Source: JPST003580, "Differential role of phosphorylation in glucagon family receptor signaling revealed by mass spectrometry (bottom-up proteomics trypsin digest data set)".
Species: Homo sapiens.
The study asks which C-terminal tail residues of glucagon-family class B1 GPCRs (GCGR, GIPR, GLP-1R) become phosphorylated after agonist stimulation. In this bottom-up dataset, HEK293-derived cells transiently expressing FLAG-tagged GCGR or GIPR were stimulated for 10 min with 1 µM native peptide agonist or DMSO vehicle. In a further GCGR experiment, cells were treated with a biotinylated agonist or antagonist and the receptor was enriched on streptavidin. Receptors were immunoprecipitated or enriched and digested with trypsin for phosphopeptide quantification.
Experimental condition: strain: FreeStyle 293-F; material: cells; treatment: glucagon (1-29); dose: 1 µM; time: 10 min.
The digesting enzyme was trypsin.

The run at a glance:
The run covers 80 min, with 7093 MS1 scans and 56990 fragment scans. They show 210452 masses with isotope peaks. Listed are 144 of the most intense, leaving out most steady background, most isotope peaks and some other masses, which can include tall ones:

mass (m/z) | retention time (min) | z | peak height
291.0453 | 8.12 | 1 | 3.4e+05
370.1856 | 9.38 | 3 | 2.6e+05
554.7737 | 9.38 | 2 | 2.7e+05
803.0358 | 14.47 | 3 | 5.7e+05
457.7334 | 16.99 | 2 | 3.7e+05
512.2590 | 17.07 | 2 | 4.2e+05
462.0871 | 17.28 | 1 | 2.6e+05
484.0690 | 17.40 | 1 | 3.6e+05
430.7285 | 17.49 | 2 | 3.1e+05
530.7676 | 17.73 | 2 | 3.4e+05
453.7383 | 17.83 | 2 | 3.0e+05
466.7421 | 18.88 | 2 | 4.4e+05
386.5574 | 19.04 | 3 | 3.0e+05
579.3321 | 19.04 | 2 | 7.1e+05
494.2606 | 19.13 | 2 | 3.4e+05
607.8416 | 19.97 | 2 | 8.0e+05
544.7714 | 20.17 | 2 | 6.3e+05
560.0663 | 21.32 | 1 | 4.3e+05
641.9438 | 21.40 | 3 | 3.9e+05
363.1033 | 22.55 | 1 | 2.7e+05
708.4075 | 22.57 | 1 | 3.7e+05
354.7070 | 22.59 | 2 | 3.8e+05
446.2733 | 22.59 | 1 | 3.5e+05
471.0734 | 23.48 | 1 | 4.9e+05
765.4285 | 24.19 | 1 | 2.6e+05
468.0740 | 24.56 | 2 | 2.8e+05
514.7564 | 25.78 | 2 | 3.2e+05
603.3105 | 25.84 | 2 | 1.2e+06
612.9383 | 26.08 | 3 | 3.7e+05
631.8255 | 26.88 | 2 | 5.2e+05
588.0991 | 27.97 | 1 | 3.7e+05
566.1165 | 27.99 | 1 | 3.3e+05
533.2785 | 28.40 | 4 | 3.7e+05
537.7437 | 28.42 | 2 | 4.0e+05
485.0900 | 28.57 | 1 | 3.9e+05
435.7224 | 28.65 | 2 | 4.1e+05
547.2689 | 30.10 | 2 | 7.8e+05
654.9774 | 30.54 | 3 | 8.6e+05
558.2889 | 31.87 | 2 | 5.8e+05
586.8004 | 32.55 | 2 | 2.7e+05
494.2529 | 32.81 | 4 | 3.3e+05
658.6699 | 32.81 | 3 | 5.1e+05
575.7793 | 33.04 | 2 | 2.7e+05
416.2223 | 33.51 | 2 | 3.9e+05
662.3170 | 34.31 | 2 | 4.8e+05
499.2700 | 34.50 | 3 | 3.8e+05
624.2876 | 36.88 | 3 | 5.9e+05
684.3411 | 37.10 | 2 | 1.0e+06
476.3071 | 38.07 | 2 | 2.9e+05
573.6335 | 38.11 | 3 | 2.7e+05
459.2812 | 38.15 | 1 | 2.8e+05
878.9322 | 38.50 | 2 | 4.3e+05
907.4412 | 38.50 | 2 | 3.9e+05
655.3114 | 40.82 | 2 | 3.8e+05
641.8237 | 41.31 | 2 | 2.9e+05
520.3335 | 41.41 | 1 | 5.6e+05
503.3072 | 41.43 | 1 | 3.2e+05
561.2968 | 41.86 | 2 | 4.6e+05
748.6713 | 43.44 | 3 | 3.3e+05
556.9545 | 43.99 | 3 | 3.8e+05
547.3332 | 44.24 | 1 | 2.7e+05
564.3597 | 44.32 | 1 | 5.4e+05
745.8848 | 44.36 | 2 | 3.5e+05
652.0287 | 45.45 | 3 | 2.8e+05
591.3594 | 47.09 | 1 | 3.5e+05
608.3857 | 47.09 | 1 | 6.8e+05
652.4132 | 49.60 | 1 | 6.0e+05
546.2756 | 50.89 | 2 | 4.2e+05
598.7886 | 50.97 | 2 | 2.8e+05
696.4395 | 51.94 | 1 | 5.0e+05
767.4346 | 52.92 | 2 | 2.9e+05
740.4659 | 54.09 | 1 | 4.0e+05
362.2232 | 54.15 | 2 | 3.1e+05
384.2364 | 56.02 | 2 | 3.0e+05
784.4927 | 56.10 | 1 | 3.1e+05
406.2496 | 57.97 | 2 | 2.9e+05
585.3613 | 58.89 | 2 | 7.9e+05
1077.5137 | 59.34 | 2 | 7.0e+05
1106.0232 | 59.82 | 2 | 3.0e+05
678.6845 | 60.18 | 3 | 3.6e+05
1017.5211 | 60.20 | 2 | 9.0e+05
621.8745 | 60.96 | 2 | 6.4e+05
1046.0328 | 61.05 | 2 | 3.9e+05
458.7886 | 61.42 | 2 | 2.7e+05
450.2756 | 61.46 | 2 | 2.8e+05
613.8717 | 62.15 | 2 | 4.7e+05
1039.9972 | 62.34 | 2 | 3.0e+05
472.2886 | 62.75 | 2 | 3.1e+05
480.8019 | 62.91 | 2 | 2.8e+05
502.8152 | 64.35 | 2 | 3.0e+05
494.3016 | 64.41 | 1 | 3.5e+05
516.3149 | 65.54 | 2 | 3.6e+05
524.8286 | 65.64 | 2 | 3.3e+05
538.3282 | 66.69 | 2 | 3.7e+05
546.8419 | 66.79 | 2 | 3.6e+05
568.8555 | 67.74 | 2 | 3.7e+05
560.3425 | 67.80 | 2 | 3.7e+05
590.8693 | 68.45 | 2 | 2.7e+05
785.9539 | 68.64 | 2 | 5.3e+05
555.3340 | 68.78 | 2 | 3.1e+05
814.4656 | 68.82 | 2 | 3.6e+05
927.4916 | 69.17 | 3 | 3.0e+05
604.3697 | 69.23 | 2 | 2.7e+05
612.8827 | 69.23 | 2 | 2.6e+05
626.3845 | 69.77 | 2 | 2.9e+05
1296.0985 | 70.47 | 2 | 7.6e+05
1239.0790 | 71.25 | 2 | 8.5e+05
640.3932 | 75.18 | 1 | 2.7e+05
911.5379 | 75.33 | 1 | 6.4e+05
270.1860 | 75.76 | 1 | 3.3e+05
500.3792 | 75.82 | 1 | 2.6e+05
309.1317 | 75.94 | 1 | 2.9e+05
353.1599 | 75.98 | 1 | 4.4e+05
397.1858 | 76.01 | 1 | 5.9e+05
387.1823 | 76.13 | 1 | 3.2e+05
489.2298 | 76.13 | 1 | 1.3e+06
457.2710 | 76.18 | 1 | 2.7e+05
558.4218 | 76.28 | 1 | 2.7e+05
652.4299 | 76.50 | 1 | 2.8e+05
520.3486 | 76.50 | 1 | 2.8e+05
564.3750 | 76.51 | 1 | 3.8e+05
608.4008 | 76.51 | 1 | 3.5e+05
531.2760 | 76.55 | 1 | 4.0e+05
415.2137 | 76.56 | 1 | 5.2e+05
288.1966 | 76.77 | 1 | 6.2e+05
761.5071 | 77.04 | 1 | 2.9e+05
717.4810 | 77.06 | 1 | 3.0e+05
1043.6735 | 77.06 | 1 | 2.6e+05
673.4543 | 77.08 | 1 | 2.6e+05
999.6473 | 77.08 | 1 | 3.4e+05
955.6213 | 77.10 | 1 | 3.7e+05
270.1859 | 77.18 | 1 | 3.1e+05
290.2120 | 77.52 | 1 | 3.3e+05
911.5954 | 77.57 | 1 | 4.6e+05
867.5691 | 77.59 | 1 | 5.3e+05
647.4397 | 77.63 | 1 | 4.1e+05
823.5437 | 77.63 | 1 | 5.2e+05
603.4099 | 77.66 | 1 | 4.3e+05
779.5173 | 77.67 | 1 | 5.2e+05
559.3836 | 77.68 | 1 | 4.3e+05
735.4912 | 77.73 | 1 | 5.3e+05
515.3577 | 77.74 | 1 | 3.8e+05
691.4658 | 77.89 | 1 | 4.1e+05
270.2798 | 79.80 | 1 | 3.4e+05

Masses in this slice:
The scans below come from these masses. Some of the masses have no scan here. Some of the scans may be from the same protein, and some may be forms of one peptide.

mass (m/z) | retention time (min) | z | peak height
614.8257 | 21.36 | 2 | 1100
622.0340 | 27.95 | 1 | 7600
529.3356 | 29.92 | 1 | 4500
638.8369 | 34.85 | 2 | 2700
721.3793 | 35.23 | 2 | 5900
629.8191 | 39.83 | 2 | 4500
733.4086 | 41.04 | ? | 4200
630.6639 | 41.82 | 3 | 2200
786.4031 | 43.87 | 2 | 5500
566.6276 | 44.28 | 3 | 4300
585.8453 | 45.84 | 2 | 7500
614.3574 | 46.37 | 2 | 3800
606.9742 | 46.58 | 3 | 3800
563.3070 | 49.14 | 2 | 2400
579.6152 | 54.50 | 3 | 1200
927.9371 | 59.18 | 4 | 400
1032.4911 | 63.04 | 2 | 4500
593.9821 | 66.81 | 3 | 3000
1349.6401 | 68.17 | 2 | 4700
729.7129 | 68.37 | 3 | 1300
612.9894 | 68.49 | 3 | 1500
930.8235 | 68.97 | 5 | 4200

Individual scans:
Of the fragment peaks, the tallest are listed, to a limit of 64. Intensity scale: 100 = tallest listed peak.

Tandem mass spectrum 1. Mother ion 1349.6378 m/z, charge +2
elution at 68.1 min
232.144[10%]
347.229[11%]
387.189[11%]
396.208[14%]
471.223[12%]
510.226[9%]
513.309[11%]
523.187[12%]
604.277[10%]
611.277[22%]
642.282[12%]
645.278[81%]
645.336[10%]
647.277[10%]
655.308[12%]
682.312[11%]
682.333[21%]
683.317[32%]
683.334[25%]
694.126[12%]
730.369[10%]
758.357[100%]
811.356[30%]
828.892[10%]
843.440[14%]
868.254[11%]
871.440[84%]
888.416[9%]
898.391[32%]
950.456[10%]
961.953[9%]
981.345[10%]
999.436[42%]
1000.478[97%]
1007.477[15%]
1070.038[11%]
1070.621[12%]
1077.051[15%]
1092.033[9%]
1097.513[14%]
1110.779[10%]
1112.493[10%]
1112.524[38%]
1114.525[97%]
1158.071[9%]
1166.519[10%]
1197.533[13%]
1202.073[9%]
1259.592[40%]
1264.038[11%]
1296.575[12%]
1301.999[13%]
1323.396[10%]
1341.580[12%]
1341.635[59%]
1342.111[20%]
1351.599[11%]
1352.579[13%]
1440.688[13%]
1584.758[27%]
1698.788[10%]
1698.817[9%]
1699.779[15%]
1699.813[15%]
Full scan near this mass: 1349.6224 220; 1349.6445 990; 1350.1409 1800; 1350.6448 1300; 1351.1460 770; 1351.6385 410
Candidate: (cam)-LSEEEILENPDLFLTSEATDYGR
Probability: 0.75
Next best: none of these - 0.25
Source protein: Reticulocalbin-2 (RCN2, Q14257), if the peptide is right
Assignments: 232.14 = y2 | 387.19 = b3 | 510.23 = y4 | 611.28 = y5 | 645.28 = b5 | 682.31 = y6 | 758.36 = b6 | 811.36 = y7 | 843.44 = a7 | 871.44 = b7 | 898.39 = y8 | 961.95 = y17-H2O++ | 999.44 = y9 | 1000.48 = b8 | 1092.03 = y19++ | 1097.51 = b9-NH3 | 1112.52 = y10 | 1114.53 = b9 | 1259.59 = y11 | 1584.76 = y14 | 1698.79 = y15 | 1699.78 = y15 isotope | 1699.81 = b14

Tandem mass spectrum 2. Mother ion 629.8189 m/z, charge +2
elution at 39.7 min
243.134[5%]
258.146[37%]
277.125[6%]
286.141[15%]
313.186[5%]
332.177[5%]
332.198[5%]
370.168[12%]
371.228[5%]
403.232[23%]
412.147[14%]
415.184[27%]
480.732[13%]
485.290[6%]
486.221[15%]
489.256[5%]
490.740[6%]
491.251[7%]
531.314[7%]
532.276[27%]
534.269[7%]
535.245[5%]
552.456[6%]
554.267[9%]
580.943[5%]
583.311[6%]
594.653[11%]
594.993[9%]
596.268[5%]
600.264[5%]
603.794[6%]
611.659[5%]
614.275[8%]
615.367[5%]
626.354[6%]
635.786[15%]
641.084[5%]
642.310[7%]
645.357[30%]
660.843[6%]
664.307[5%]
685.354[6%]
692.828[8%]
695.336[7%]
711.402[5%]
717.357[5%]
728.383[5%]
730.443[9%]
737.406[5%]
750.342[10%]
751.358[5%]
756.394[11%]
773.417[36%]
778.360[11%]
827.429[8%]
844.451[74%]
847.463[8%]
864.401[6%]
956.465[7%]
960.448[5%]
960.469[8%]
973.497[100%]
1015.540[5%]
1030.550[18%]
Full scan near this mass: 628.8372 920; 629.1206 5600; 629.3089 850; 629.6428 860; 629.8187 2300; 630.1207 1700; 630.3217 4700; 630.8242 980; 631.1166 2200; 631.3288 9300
Candidate: (cam)-DLEAQIEAANK
Probability: 0.70
Next best: none of these - 0.30
Source protein: Myosin-10 (MYH10, P35580), if the peptide is right
Assignments: 243.13 = LE internal | 258.15 = a2 | 286.14 = b2 | 313.19 = AQI internal | 332.20 = y3 | 403.23 = y4 | 415.18 = b3 | 486.22 = b4 | 532.28 = y5 | 596.27 = b5-H2O | 614.28 = b5 | 645.36 = y6 | 756.39 = y7-NH3 | 773.42 = y7 | 827.43 = y8-NH3 | 844.45 = y8 | 956.47 = y9-NH3 | 973.50 = y9

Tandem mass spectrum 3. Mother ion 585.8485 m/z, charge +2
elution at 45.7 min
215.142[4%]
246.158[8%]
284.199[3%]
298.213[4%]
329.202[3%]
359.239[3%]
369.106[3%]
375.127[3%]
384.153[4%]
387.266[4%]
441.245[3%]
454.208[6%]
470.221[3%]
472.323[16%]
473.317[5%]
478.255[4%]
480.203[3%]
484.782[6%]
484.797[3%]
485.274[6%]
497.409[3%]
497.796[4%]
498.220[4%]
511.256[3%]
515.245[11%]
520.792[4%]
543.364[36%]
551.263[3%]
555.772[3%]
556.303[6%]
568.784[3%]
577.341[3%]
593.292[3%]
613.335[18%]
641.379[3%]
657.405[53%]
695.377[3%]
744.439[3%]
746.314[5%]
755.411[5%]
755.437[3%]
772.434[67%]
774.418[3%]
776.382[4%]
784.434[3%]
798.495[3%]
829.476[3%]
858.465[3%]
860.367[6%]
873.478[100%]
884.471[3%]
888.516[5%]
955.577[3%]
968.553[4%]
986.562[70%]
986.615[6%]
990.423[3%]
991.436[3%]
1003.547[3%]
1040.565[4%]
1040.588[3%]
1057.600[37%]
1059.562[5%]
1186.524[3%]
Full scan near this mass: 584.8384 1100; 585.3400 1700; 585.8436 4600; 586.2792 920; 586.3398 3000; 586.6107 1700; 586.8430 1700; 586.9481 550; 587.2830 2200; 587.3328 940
Candidate: IALTDNALIAR
Probability: 0.99
Source protein: Large ribosomal subunit protein uL30 (RPL7, P18124)
Assignments: 246.16 = y2 | 298.21 = b3 | 329.20 = y6++ | 359.24 = y3 | 472.32 = y4 | 484.78 = y9-H2O++ | 485.27 = y9-NH3++ | 520.79 = y10-NH3++ | 543.36 = y5 | 577.34 = precursor-NH3++ | 657.41 = y6 | 755.41 = y7-NH3 | 772.43 = y7 | 873.48 = y8 | 968.55 = y9-H2O | 986.56 = y9 | 1040.57 = y10-NH3 | 1057.60 = y10

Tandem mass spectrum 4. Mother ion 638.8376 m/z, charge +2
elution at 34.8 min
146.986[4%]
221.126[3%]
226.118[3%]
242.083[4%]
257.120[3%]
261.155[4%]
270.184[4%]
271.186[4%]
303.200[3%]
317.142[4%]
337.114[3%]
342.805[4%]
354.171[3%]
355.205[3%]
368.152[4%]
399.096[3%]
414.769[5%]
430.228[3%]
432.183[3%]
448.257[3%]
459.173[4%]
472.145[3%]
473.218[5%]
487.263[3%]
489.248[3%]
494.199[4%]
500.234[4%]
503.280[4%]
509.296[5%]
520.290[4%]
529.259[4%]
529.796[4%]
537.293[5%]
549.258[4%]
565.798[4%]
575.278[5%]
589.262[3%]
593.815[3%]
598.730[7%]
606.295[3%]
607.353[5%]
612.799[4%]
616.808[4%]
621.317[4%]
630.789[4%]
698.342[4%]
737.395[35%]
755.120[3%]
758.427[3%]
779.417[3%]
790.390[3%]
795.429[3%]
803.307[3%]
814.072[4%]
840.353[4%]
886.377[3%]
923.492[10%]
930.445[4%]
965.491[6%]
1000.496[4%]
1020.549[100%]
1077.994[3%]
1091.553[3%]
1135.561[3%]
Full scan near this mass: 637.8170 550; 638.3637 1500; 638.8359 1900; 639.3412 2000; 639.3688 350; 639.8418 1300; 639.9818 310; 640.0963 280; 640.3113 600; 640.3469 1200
Candidate: unassigned

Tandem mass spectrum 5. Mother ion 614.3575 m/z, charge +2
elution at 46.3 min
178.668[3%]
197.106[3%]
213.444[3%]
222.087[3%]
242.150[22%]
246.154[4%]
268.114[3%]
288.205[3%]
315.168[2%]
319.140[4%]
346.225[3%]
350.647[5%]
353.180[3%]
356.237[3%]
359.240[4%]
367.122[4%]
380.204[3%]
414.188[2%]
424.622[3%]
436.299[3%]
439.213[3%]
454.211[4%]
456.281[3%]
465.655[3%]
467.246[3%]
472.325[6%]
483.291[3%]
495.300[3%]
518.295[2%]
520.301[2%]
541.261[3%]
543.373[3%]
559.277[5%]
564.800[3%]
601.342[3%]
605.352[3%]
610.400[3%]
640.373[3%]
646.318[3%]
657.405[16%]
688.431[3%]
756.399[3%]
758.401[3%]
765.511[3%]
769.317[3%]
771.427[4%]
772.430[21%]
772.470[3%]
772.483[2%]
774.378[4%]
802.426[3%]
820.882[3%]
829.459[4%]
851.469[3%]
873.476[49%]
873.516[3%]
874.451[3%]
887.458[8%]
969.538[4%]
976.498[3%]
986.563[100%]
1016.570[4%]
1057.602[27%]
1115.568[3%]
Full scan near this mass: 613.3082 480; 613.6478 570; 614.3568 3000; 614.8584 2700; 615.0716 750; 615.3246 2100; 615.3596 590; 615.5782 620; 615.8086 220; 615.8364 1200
Compared with scan 3, this peptide measures about 57.02 Da heavier. The peaks in common include that scan's y2, y3, y4, y6, y7, y8, y9 and y10.
Candidate: (cam)-IALTDNALIAR
Probability: 0.80
Next best: none of these - 0.20
Source protein: Large ribosomal subunit protein uL30 (RPL7, P18124), if the peptide is right
Assignments: 242.15 = b2 | 246.15 = y2 | 359.24 = y3 | 456.28 = b4 | 472.33 = y4 | 520.30 = y10-H2O++ | 605.35 = precursor-H2O++ | 640.37 = y6-NH3 | 657.41 = y6 | 772.43 = y7 | 851.47 = b8-H2O | 873.48 = y8 | 969.54 = y9-NH3 | 986.56 = y9 | 1057.60 = y10

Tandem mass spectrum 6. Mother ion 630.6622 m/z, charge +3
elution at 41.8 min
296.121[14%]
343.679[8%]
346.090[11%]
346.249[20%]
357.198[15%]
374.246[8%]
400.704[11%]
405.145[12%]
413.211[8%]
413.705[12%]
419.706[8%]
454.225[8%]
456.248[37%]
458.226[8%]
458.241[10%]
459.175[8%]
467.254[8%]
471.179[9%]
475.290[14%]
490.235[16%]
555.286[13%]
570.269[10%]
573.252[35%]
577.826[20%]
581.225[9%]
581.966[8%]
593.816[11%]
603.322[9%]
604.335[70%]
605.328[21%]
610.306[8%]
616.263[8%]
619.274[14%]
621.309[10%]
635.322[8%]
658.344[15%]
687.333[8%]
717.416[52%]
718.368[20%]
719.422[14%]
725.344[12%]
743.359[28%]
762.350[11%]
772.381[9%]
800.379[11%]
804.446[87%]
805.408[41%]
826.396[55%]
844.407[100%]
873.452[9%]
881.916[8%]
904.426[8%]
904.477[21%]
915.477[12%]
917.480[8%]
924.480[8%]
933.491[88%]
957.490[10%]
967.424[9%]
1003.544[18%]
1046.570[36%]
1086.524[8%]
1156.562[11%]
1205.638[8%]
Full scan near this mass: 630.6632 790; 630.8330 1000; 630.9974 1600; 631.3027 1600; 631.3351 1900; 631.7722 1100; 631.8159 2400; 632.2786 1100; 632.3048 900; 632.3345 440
Candidate: KVDDDLGTIESLEEAKK
Probability: 0.99
Source protein: Myosin-10 (MYH10, P35580)
Assignments: 346.09 = DDD internal | 346.25 = y3 | 413.71 = b8-H2O++ | 458.23 = b4 | 458.24 = y8-H2O++ | 459.18 = DDDL internal | 467.25 = y8++ | 475.29 = y4 | 573.25 = b5 | 593.82 = y11-H2O++ | 604.34 = y5 | 635.32 = b12-NH3++ | 717.42 = y6 | 725.34 = b7-H2O | 743.36 = b7 | 804.45 = y7 | 826.40 = b8-H2O | 844.41 = b8 | 915.48 = y8-H2O | 933.49 = y8 | 957.49 = b9 | 1046.57 = y9 | 1086.52 = b10

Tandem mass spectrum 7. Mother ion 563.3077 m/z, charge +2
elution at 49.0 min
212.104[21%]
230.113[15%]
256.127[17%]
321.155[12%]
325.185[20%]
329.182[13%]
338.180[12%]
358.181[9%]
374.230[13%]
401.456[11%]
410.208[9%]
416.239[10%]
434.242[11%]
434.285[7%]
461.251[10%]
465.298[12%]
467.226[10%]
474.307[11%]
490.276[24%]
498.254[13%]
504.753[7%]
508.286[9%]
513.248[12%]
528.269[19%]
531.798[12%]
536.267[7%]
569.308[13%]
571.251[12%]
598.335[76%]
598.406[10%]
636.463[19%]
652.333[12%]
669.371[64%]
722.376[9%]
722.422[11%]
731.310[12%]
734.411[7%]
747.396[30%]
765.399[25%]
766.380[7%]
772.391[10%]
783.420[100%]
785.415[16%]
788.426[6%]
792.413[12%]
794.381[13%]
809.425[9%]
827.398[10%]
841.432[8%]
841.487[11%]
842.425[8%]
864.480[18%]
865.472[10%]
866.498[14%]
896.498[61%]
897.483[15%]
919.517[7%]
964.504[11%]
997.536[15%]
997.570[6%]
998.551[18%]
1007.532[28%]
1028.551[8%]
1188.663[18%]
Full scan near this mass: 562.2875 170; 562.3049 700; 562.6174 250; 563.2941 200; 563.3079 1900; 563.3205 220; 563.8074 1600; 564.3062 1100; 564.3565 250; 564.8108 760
Candidate: (cam)-ATLNAFLYR
Probability: 0.90
Source protein: ATPase family AAA domain-containing protein 3A (ATAD3A, Q9NVI7) (or a close relative)
Assignments: 212.10 = b2-H2O | 230.11 = b2 | 321.16 = y2-NH3 | 325.19 = b3-H2O | 329.18 = TLN internal | 338.18 = y2 | 434.24 = y3-NH3 | 490.28 = y8-H2O++ | 528.27 = b5 | 598.34 = y4 | 652.33 = y5-NH3 | 669.37 = y5 | 766.38 = y6-NH3 | 783.42 = y6 | 788.43 = b7 | 896.50 = y7 | 997.54 = y8

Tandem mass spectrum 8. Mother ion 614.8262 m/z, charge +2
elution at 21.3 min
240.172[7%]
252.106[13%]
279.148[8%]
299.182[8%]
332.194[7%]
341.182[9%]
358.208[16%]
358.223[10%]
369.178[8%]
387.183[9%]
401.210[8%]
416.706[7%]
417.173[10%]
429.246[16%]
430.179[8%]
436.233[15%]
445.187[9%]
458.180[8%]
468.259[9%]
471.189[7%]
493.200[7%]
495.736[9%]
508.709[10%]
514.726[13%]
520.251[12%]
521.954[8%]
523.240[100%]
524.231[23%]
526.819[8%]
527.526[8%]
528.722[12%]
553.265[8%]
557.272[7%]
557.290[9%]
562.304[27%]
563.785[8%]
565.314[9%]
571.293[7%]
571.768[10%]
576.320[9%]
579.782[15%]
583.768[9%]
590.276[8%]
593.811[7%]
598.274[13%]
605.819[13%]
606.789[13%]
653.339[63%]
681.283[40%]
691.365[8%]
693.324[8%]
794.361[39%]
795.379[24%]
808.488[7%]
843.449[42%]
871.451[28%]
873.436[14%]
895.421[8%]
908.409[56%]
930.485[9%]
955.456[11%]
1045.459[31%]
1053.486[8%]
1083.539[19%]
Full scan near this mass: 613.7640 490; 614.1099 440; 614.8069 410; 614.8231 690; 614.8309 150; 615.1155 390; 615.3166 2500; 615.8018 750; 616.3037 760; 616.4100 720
Candidate: RAAPGAEFAPNK
Probability: 0.45
Next best: none of these - 0.55
Source protein: Non-POU domain-containing octamer-binding protein (NONO, Q15233), if the peptide is right
Assignments: 299.18 = b3 | 341.18 = y3-NH3 | 358.21 = y3 | 429.25 = y4 | 436.23 = b9++ | 576.32 = y5 | 605.82 = precursor-H2O++ | 653.34 = b7 | 843.45 = a9 | 871.45 = b9 | 930.49 = y9

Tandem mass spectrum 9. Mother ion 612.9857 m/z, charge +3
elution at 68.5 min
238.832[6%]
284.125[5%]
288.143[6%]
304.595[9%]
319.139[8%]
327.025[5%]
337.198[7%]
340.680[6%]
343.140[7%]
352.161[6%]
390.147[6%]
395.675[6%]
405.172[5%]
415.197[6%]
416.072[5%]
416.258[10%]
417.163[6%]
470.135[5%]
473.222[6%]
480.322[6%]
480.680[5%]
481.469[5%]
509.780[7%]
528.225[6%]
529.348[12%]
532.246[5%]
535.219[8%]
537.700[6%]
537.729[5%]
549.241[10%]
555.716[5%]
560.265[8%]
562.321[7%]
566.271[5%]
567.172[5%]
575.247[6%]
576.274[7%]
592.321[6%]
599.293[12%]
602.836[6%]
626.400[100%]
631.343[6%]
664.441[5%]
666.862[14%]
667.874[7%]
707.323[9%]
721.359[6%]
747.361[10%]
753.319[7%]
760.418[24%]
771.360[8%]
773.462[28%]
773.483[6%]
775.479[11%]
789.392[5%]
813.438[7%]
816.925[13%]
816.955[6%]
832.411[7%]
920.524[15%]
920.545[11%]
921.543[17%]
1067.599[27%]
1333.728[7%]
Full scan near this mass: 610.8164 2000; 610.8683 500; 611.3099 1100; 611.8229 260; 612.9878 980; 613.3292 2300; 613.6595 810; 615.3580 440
Candidate: (cam)-FNSVAGHFFFPLLQR
Probability: 0.85
Next best: none of these - 0.15
Source protein: Telomere length regulation protein TEL2 homolog (TELO2, Q9Y4R8)
Assignments: 319.14 = b2 | 416.26 = y3 | 529.35 = y4 | 576.27 = b5 | 602.84 = y9++ | 626.40 = y5 | 631.34 = y10++ | 666.86 = y11++ | 753.32 = b7-NH3 | 773.46 = y6 | 816.93 = y14++ | 920.55 = y7 | 1067.60 = y8

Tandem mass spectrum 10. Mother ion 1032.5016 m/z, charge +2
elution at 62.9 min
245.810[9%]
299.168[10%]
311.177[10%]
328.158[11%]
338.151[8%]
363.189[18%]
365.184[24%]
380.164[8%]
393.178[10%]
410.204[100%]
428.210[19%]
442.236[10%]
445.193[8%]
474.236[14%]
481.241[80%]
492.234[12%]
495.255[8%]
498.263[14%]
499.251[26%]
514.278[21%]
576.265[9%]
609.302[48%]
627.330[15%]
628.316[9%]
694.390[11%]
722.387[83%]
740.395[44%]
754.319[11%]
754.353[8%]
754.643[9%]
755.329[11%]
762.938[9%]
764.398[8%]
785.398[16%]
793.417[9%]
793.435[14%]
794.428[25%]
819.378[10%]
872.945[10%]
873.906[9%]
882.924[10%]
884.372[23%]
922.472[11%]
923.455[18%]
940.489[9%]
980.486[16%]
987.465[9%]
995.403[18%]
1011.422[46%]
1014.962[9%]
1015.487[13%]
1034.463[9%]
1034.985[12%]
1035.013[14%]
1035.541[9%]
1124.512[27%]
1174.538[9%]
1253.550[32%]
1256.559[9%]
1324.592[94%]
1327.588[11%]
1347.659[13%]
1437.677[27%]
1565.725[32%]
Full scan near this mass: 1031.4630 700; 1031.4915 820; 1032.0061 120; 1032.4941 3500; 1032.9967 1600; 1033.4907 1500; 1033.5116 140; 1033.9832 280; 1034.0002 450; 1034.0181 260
Candidate: (cam)-ELQAQIAELQEDFESEK
Probability: 0.40
Next best: E(cam)LQAQIAELQEDFESEK - 0.15; none of these - 0.45
These differ only in where the modification sits.
Source protein: Myosin-10 (MYH10, P35580), if the peptide is right
Assignments for the leading candidate: 363.19 = y3 | 410.20 = b3-H2O | 428.21 = b3 | 481.24 = b4-H2O | 492.23 = y4 | 499.25 = b4 | 609.30 = b5-H2O | 722.39 = b6-H2O | 740.40 = b6 | 754.32 = y6 | 793.42 = b7-H2O | 873.91 = y15-H2O++ | 882.92 = y15++ | 922.47 = b8-H2O | 923.46 = b8-NH3 | 940.49 = b8 | 1011.42 = y8 | 1035.54 = b9-H2O | 1124.51 = y9 | 1253.55 = y10 | 1324.59 = y11 | 1437.68 = y12 | 1565.73 = y13

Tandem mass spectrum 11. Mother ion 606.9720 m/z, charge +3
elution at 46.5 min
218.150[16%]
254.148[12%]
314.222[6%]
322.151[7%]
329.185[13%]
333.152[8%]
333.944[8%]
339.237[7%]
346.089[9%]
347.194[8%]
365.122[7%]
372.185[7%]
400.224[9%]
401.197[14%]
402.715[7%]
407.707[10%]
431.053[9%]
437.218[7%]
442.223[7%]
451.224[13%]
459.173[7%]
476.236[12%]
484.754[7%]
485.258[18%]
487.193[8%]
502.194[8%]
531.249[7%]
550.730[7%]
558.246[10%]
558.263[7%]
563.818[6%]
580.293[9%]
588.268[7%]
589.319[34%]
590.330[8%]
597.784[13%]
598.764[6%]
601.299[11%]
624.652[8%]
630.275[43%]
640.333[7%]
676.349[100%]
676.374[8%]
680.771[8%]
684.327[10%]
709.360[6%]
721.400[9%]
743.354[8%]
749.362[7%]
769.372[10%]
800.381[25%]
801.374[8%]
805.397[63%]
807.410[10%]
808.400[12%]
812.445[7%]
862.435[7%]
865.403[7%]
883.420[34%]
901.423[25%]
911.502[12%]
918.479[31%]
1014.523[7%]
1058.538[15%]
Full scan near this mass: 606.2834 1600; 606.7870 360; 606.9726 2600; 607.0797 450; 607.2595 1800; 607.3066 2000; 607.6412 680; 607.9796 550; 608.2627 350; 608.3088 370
Candidate: (cam)-KVDDDLGTIESLEEAK
Probability: 0.55
Next best: KVD(cam)DDLGTIESLEEAK - 0.05; none of these - 0.40
These differ only in where the modification sits.
Source protein: Myosin-10 (MYH10, P35580), if the peptide is right
Assignments for the leading candidate: 218.15 = y2 | 329.19 = y3-H2O | 346.09 = DDD internal | 347.19 = y3 | 372.19 = b6++ | 400.22 = b3 | 451.22 = b8++ | 459.17 = DDDL internal | 476.24 = y4 | 589.32 = y5 | 601.30 = precursor-NH3+++ | 630.28 = b5 | 676.35 = y6 | 743.35 = b6 | 800.38 = b7 | 801.37 = b14++ | 805.40 = y7 | 808.40 = y15-H2O++ | 883.42 = b8-H2O | 901.42 = b8 | 918.48 = y8 | 1014.52 = b9 | 1058.54 = y10-H2O

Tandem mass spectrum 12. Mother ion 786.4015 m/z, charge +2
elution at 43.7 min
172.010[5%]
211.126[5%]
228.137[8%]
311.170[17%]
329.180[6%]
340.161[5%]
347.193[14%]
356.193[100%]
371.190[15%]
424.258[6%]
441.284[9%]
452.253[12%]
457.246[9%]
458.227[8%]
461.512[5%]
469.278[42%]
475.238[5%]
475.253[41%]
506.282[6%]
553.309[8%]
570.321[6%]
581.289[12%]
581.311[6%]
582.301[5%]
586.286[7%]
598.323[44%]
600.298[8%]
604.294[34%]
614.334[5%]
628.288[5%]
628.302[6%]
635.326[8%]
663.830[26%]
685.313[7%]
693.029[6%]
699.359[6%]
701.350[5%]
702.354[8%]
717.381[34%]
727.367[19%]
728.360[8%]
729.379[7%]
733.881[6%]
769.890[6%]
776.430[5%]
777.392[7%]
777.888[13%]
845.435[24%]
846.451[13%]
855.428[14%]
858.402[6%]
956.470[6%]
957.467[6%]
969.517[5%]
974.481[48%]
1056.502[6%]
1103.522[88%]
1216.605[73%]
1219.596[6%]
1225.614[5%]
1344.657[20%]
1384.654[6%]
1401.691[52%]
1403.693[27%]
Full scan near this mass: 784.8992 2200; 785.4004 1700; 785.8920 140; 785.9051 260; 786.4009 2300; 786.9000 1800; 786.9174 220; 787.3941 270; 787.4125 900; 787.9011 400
Candidate: (cam)-IGQLEEQLEQEAK
Probability: 0.90
Source protein: Myosin-10 (MYH10, P35580)
Assignments: 228.14 = b2 | 329.18 = y3-H2O | 347.19 = y3 | 356.19 = b3 | 371.19 = QLE internal | 441.28 = a4 | 452.25 = b4-NH3 | 457.25 = y4-H2O | 458.23 = y4-NH3 | 469.28 = b4 | 475.25 = y4 | 581.29 = b5-NH3 | 586.29 = y5-H2O | 598.32 = b5 | 600.30 = y10-NH3++ | 604.29 = y5 | 663.83 = y11-H2O++ | 699.36 = y6-H2O | 701.35 = y12++ | 717.38 = y6 | 727.37 = b6 | 777.39 = precursor-H2O++ | 777.89 = precursor-NH3++ | 845.44 = y7 | 855.43 = b7 | 956.47 = y8-H2O | 957.47 = y8-NH3 | 974.48 = y8 | 1103.52 = y9 | 1216.61 = y10 | 1225.61 = b10 | 1344.66 = y11 | 1384.65 = y12-NH3 | 1401.69 = y12

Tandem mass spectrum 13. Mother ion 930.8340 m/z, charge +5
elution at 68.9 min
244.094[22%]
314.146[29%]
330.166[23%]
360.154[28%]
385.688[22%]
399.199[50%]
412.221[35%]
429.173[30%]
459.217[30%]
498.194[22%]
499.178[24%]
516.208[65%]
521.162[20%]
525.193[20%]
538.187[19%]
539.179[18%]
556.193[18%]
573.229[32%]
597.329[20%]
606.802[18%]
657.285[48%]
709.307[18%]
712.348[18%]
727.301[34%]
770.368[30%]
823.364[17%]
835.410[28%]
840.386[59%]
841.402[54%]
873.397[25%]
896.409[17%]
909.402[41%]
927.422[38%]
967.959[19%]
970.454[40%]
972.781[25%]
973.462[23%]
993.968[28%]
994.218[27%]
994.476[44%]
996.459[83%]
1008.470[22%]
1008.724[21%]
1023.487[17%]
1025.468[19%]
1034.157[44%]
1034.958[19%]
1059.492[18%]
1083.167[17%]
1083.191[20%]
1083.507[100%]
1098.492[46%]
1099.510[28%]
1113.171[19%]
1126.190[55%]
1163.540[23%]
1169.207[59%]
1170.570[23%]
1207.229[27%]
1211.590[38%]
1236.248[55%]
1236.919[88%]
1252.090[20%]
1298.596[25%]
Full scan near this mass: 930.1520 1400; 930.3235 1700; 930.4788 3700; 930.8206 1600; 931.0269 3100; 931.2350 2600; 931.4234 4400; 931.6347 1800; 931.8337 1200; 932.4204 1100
Candidate: no reliable match

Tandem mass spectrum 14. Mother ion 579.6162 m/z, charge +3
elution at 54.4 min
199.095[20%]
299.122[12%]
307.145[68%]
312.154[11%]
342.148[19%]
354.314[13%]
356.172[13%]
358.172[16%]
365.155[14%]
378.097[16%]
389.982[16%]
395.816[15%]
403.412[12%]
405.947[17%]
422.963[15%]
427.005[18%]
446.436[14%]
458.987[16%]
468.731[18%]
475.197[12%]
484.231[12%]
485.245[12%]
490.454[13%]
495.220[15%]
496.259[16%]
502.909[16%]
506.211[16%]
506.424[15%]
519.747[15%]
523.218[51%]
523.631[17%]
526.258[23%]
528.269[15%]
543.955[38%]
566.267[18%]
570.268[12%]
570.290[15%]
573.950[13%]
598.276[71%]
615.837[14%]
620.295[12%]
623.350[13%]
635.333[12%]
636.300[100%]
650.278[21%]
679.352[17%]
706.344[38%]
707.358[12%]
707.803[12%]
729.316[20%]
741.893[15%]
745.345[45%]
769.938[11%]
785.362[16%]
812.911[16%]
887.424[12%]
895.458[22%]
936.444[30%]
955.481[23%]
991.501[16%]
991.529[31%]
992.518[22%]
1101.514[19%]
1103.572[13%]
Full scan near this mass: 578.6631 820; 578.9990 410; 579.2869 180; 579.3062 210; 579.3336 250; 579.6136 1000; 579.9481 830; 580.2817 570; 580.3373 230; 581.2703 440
Candidate: KIGDEYFTFITDC(cam)K
Probability: 0.90
Source protein: T-complex protein 1 subunit gamma (CCT3, P49368)
Assignments: 307.15 = y2 | 468.73 = b8-H2O++ | 523.22 = y4 | 526.26 = b5-NH3 | 636.30 = y5 | 706.34 = b6 | 936.44 = b8-H2O | 1101.51 = b9

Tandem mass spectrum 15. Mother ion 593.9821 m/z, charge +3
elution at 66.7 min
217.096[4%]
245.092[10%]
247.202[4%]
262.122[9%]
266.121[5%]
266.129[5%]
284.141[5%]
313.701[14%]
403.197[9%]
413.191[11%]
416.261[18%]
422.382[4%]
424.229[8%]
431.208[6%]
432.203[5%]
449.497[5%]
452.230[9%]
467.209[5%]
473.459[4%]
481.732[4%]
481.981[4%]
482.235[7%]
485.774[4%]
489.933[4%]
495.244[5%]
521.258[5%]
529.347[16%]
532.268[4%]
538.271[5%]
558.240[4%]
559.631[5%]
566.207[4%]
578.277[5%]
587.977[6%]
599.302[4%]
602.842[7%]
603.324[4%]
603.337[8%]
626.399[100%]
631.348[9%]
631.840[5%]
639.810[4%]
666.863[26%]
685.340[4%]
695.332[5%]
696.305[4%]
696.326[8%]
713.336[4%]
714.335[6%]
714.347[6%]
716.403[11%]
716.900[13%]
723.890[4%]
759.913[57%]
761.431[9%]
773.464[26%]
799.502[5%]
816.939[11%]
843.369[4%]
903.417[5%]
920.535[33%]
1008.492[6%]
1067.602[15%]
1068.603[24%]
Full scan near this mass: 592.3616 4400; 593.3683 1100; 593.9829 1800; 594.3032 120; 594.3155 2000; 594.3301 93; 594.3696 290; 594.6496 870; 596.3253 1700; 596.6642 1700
Against scan 9, this peptide measures about 57.01 Da lighter. Shared peaks include scan 9's y5, y6, y7, y8, y9++, y10++, y11++ and y14++. Moved by the same mass: that scan's b2 to 262.12.
Candidate: FNSVAGHFFFPLLQR
Probability: 0.99
Source protein: Telomere length regulation protein TEL2 homolog (TELO2, Q9Y4R8)
Assignments: 245.09 = b2-NH3 | 262.12 = b2 | 313.70 = y5++ | 413.19 = AGHF internal | 416.26 = y3 | 432.20 = HFF internal | 495.24 = b9-H2O++ | 529.35 = y4 | 587.98 = precursor-H2O+++ | 602.84 = y9++ | 626.40 = y5 | 631.35 = y10++ | 666.86 = y11++ | 685.34 = a7 | 695.33 = b7-H2O | 696.31 = b7-NH3 | 713.34 = b7 | 716.40 = y12++ | 716.90 = y12++ isotope | 759.91 = y13++ | 773.46 = y6 | 816.94 = y14++ | 843.37 = b8-NH3 | 920.54 = y7 | 1067.60 = y8

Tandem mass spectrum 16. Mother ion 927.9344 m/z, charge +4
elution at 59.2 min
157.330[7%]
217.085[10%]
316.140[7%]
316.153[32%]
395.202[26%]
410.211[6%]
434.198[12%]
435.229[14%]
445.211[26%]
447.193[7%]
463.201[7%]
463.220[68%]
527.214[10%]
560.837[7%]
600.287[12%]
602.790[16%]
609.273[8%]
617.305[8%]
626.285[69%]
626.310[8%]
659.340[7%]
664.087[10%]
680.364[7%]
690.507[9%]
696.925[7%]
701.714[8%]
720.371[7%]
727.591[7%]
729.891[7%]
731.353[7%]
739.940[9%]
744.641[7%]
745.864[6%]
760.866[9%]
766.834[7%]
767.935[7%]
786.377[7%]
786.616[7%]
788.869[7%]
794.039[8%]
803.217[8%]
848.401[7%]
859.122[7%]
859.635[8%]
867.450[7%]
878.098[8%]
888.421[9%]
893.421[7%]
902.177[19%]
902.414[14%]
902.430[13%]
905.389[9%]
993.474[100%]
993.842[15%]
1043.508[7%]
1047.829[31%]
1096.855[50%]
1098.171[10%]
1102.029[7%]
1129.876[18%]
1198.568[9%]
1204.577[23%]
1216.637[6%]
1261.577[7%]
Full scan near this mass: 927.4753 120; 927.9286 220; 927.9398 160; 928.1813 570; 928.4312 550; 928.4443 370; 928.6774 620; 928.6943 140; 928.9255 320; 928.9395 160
Candidate: SEVFYPGETVVH(cam)GPGEATAVEWGPNTWMVEYGR
Probability: 0.25
Next best: SEVFYPGE(cam)TVVHGPGEATAVEWGPNTWMVEYGR - 0.05; SEVFYPGETVVHGPGE(cam)ATAVEWGPNTWMVEYGR - 0.05; none of these - 0.65
These differ only in where the modification sits.
Source protein: Sigma non-opioid intracellular receptor 1 (SIGMAR1, Q99720), if the peptide is right
Assignments for the leading candidate: 217.09 = b2 | 316.15 = b3 | 395.20 = y3 | 410.21 = VFY internal | 435.23 = a4 | 445.21 = b4-H2O | 447.19 = YPGE internal | 463.22 = b4 | 626.29 = b5 | 993.47 = b19++

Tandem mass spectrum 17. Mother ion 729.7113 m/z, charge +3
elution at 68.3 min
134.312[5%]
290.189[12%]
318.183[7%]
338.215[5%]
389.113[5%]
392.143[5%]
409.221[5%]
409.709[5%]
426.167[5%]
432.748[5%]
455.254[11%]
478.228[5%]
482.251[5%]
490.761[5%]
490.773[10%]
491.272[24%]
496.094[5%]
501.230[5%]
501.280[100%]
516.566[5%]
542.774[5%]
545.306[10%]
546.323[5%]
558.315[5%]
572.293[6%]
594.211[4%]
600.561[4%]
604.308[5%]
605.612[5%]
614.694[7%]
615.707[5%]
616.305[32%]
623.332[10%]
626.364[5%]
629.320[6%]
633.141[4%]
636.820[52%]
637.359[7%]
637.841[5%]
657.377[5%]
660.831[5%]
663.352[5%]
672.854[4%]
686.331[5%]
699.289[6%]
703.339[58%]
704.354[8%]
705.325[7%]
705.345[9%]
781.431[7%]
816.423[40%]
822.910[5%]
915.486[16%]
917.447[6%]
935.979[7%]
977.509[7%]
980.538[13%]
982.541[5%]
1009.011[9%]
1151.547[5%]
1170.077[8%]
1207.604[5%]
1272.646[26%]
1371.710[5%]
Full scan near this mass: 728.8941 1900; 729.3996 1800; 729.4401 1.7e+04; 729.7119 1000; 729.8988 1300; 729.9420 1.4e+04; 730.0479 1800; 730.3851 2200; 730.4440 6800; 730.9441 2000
Candidate: (cam)-LFNLVHQAYEVLSDPQTR
Probability: 0.75
Next best: none of these - 0.25
Source protein: DnaJ homolog subfamily C member 11 (DNAJC11, Q9NVH1), if the peptide is right
Assignments: 290.19 = a2 | 318.18 = b2 | 455.25 = b7++ | 482.25 = b8-NH3++ | 490.77 = b8++ | 501.28 = y4 | 545.31 = b4 | 572.29 = b9++ | 604.31 = y10++ | 616.31 = y5 | 626.36 = b5-H2O | 636.82 = b10++ | 703.34 = y6 | 781.43 = b6 | 816.42 = y7 | 915.49 = y8 | 980.54 = b8 | 1009.01 = y17++ | 1207.60 = y10 | 1272.65 = b10 | 1371.71 = b11

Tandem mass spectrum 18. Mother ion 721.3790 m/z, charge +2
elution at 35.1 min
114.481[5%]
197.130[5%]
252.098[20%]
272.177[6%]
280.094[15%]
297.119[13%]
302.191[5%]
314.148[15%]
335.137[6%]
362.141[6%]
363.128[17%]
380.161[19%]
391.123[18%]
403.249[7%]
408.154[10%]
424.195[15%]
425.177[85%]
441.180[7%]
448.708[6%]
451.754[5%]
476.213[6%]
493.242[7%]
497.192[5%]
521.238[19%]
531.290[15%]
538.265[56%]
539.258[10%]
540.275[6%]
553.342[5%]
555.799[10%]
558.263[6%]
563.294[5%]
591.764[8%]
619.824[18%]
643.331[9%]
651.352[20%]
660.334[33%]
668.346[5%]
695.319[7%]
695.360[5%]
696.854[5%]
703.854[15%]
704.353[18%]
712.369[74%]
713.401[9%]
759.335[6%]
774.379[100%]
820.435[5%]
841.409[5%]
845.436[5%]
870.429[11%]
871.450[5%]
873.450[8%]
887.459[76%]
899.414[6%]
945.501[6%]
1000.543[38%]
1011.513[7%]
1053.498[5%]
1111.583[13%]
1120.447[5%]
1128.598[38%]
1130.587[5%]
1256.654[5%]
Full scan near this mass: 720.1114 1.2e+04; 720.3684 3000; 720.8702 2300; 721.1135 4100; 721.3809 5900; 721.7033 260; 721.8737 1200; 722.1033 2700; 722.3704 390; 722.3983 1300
Candidate: (cam)-QQQLLNEENLR
Probability: 0.35
Next best: none of these - 0.65
Source protein: ATPase family AAA domain-containing protein 3A (ATAD3A, Q9NVI7) (or a close relative), if the peptide is right
Assignments: 297.12 = b2-NH3 | 314.15 = b2 | 424.20 = b3-H2O | 425.18 = b3-NH3 | 531.29 = y4 | 538.27 = b4-NH3 | 555.80 = y9-H2O++ | 619.82 = y10-H2O++ | 651.35 = b5-NH3 | 660.33 = y5 | 712.37 = precursor-H2O++ | 774.38 = y6 | 870.43 = y7-NH3 | 887.46 = y7 | 1000.54 = y8 | 1111.58 = y9-NH3 | 1128.60 = y9 | 1256.65 = y10

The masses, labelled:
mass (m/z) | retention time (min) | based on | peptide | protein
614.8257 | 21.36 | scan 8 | RAAPGAEFAPNK (only a guess) | NONO, if the peptide is right
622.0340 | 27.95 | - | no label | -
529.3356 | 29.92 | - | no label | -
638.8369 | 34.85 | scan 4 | no label | -
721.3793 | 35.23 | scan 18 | (cam)-QQQLLNEENLR (only a guess) | ATAD3A (or a close relative), if the peptide is right
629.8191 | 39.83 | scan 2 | (cam)-DLEAQIEAANK (uncertain) | MYH10, if the peptide is right
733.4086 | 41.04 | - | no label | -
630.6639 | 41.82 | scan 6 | KVDDDLGTIESLEEAKK | MYH10
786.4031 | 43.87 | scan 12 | (cam)-IGQLEEQLEQEAK | MYH10
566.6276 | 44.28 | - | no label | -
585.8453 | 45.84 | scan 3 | IALTDNALIAR | RPL7
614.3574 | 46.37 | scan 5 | (cam)-IALTDNALIAR (uncertain) | RPL7, if the peptide is right
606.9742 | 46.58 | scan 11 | (cam)-KVDDDLGTIESLEEAK (uncertain) | MYH10, if the peptide is right
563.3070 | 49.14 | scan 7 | (cam)-ATLNAFLYR | ATAD3A (or a close relative)
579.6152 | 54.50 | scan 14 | KIGDEYFTFITDC(cam)K | CCT3
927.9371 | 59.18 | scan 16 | SEVFYPGETVVH(cam)GPGEATAVEWGPNTWMVEYGR (only a guess) | SIGMAR1, if the peptide is right
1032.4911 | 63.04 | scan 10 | (cam)-ELQAQIAELQEDFESEK (only a guess) | MYH10, if the peptide is right
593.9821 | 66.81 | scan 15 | FNSVAGHFFFPLLQR | TELO2
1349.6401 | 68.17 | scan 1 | (cam)-LSEEEILENPDLFLTSEATDYGR (uncertain) | RCN2, if the peptide is right
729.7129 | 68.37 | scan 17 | (cam)-LFNLVHQAYEVLSDPQTR (uncertain) | DNAJC11, if the peptide is right
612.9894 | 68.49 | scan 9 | (cam)-FNSVAGHFFFPLLQR | TELO2
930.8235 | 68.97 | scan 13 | no label | -

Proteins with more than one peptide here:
- Scans 6 and 12: 2 peptides of Myosin-10 (MYH10, P35580). These scans cover residues 1379-1395 and 1823-1835 of its 1976 residues. Scans 2, 10 and 11 may belong here too.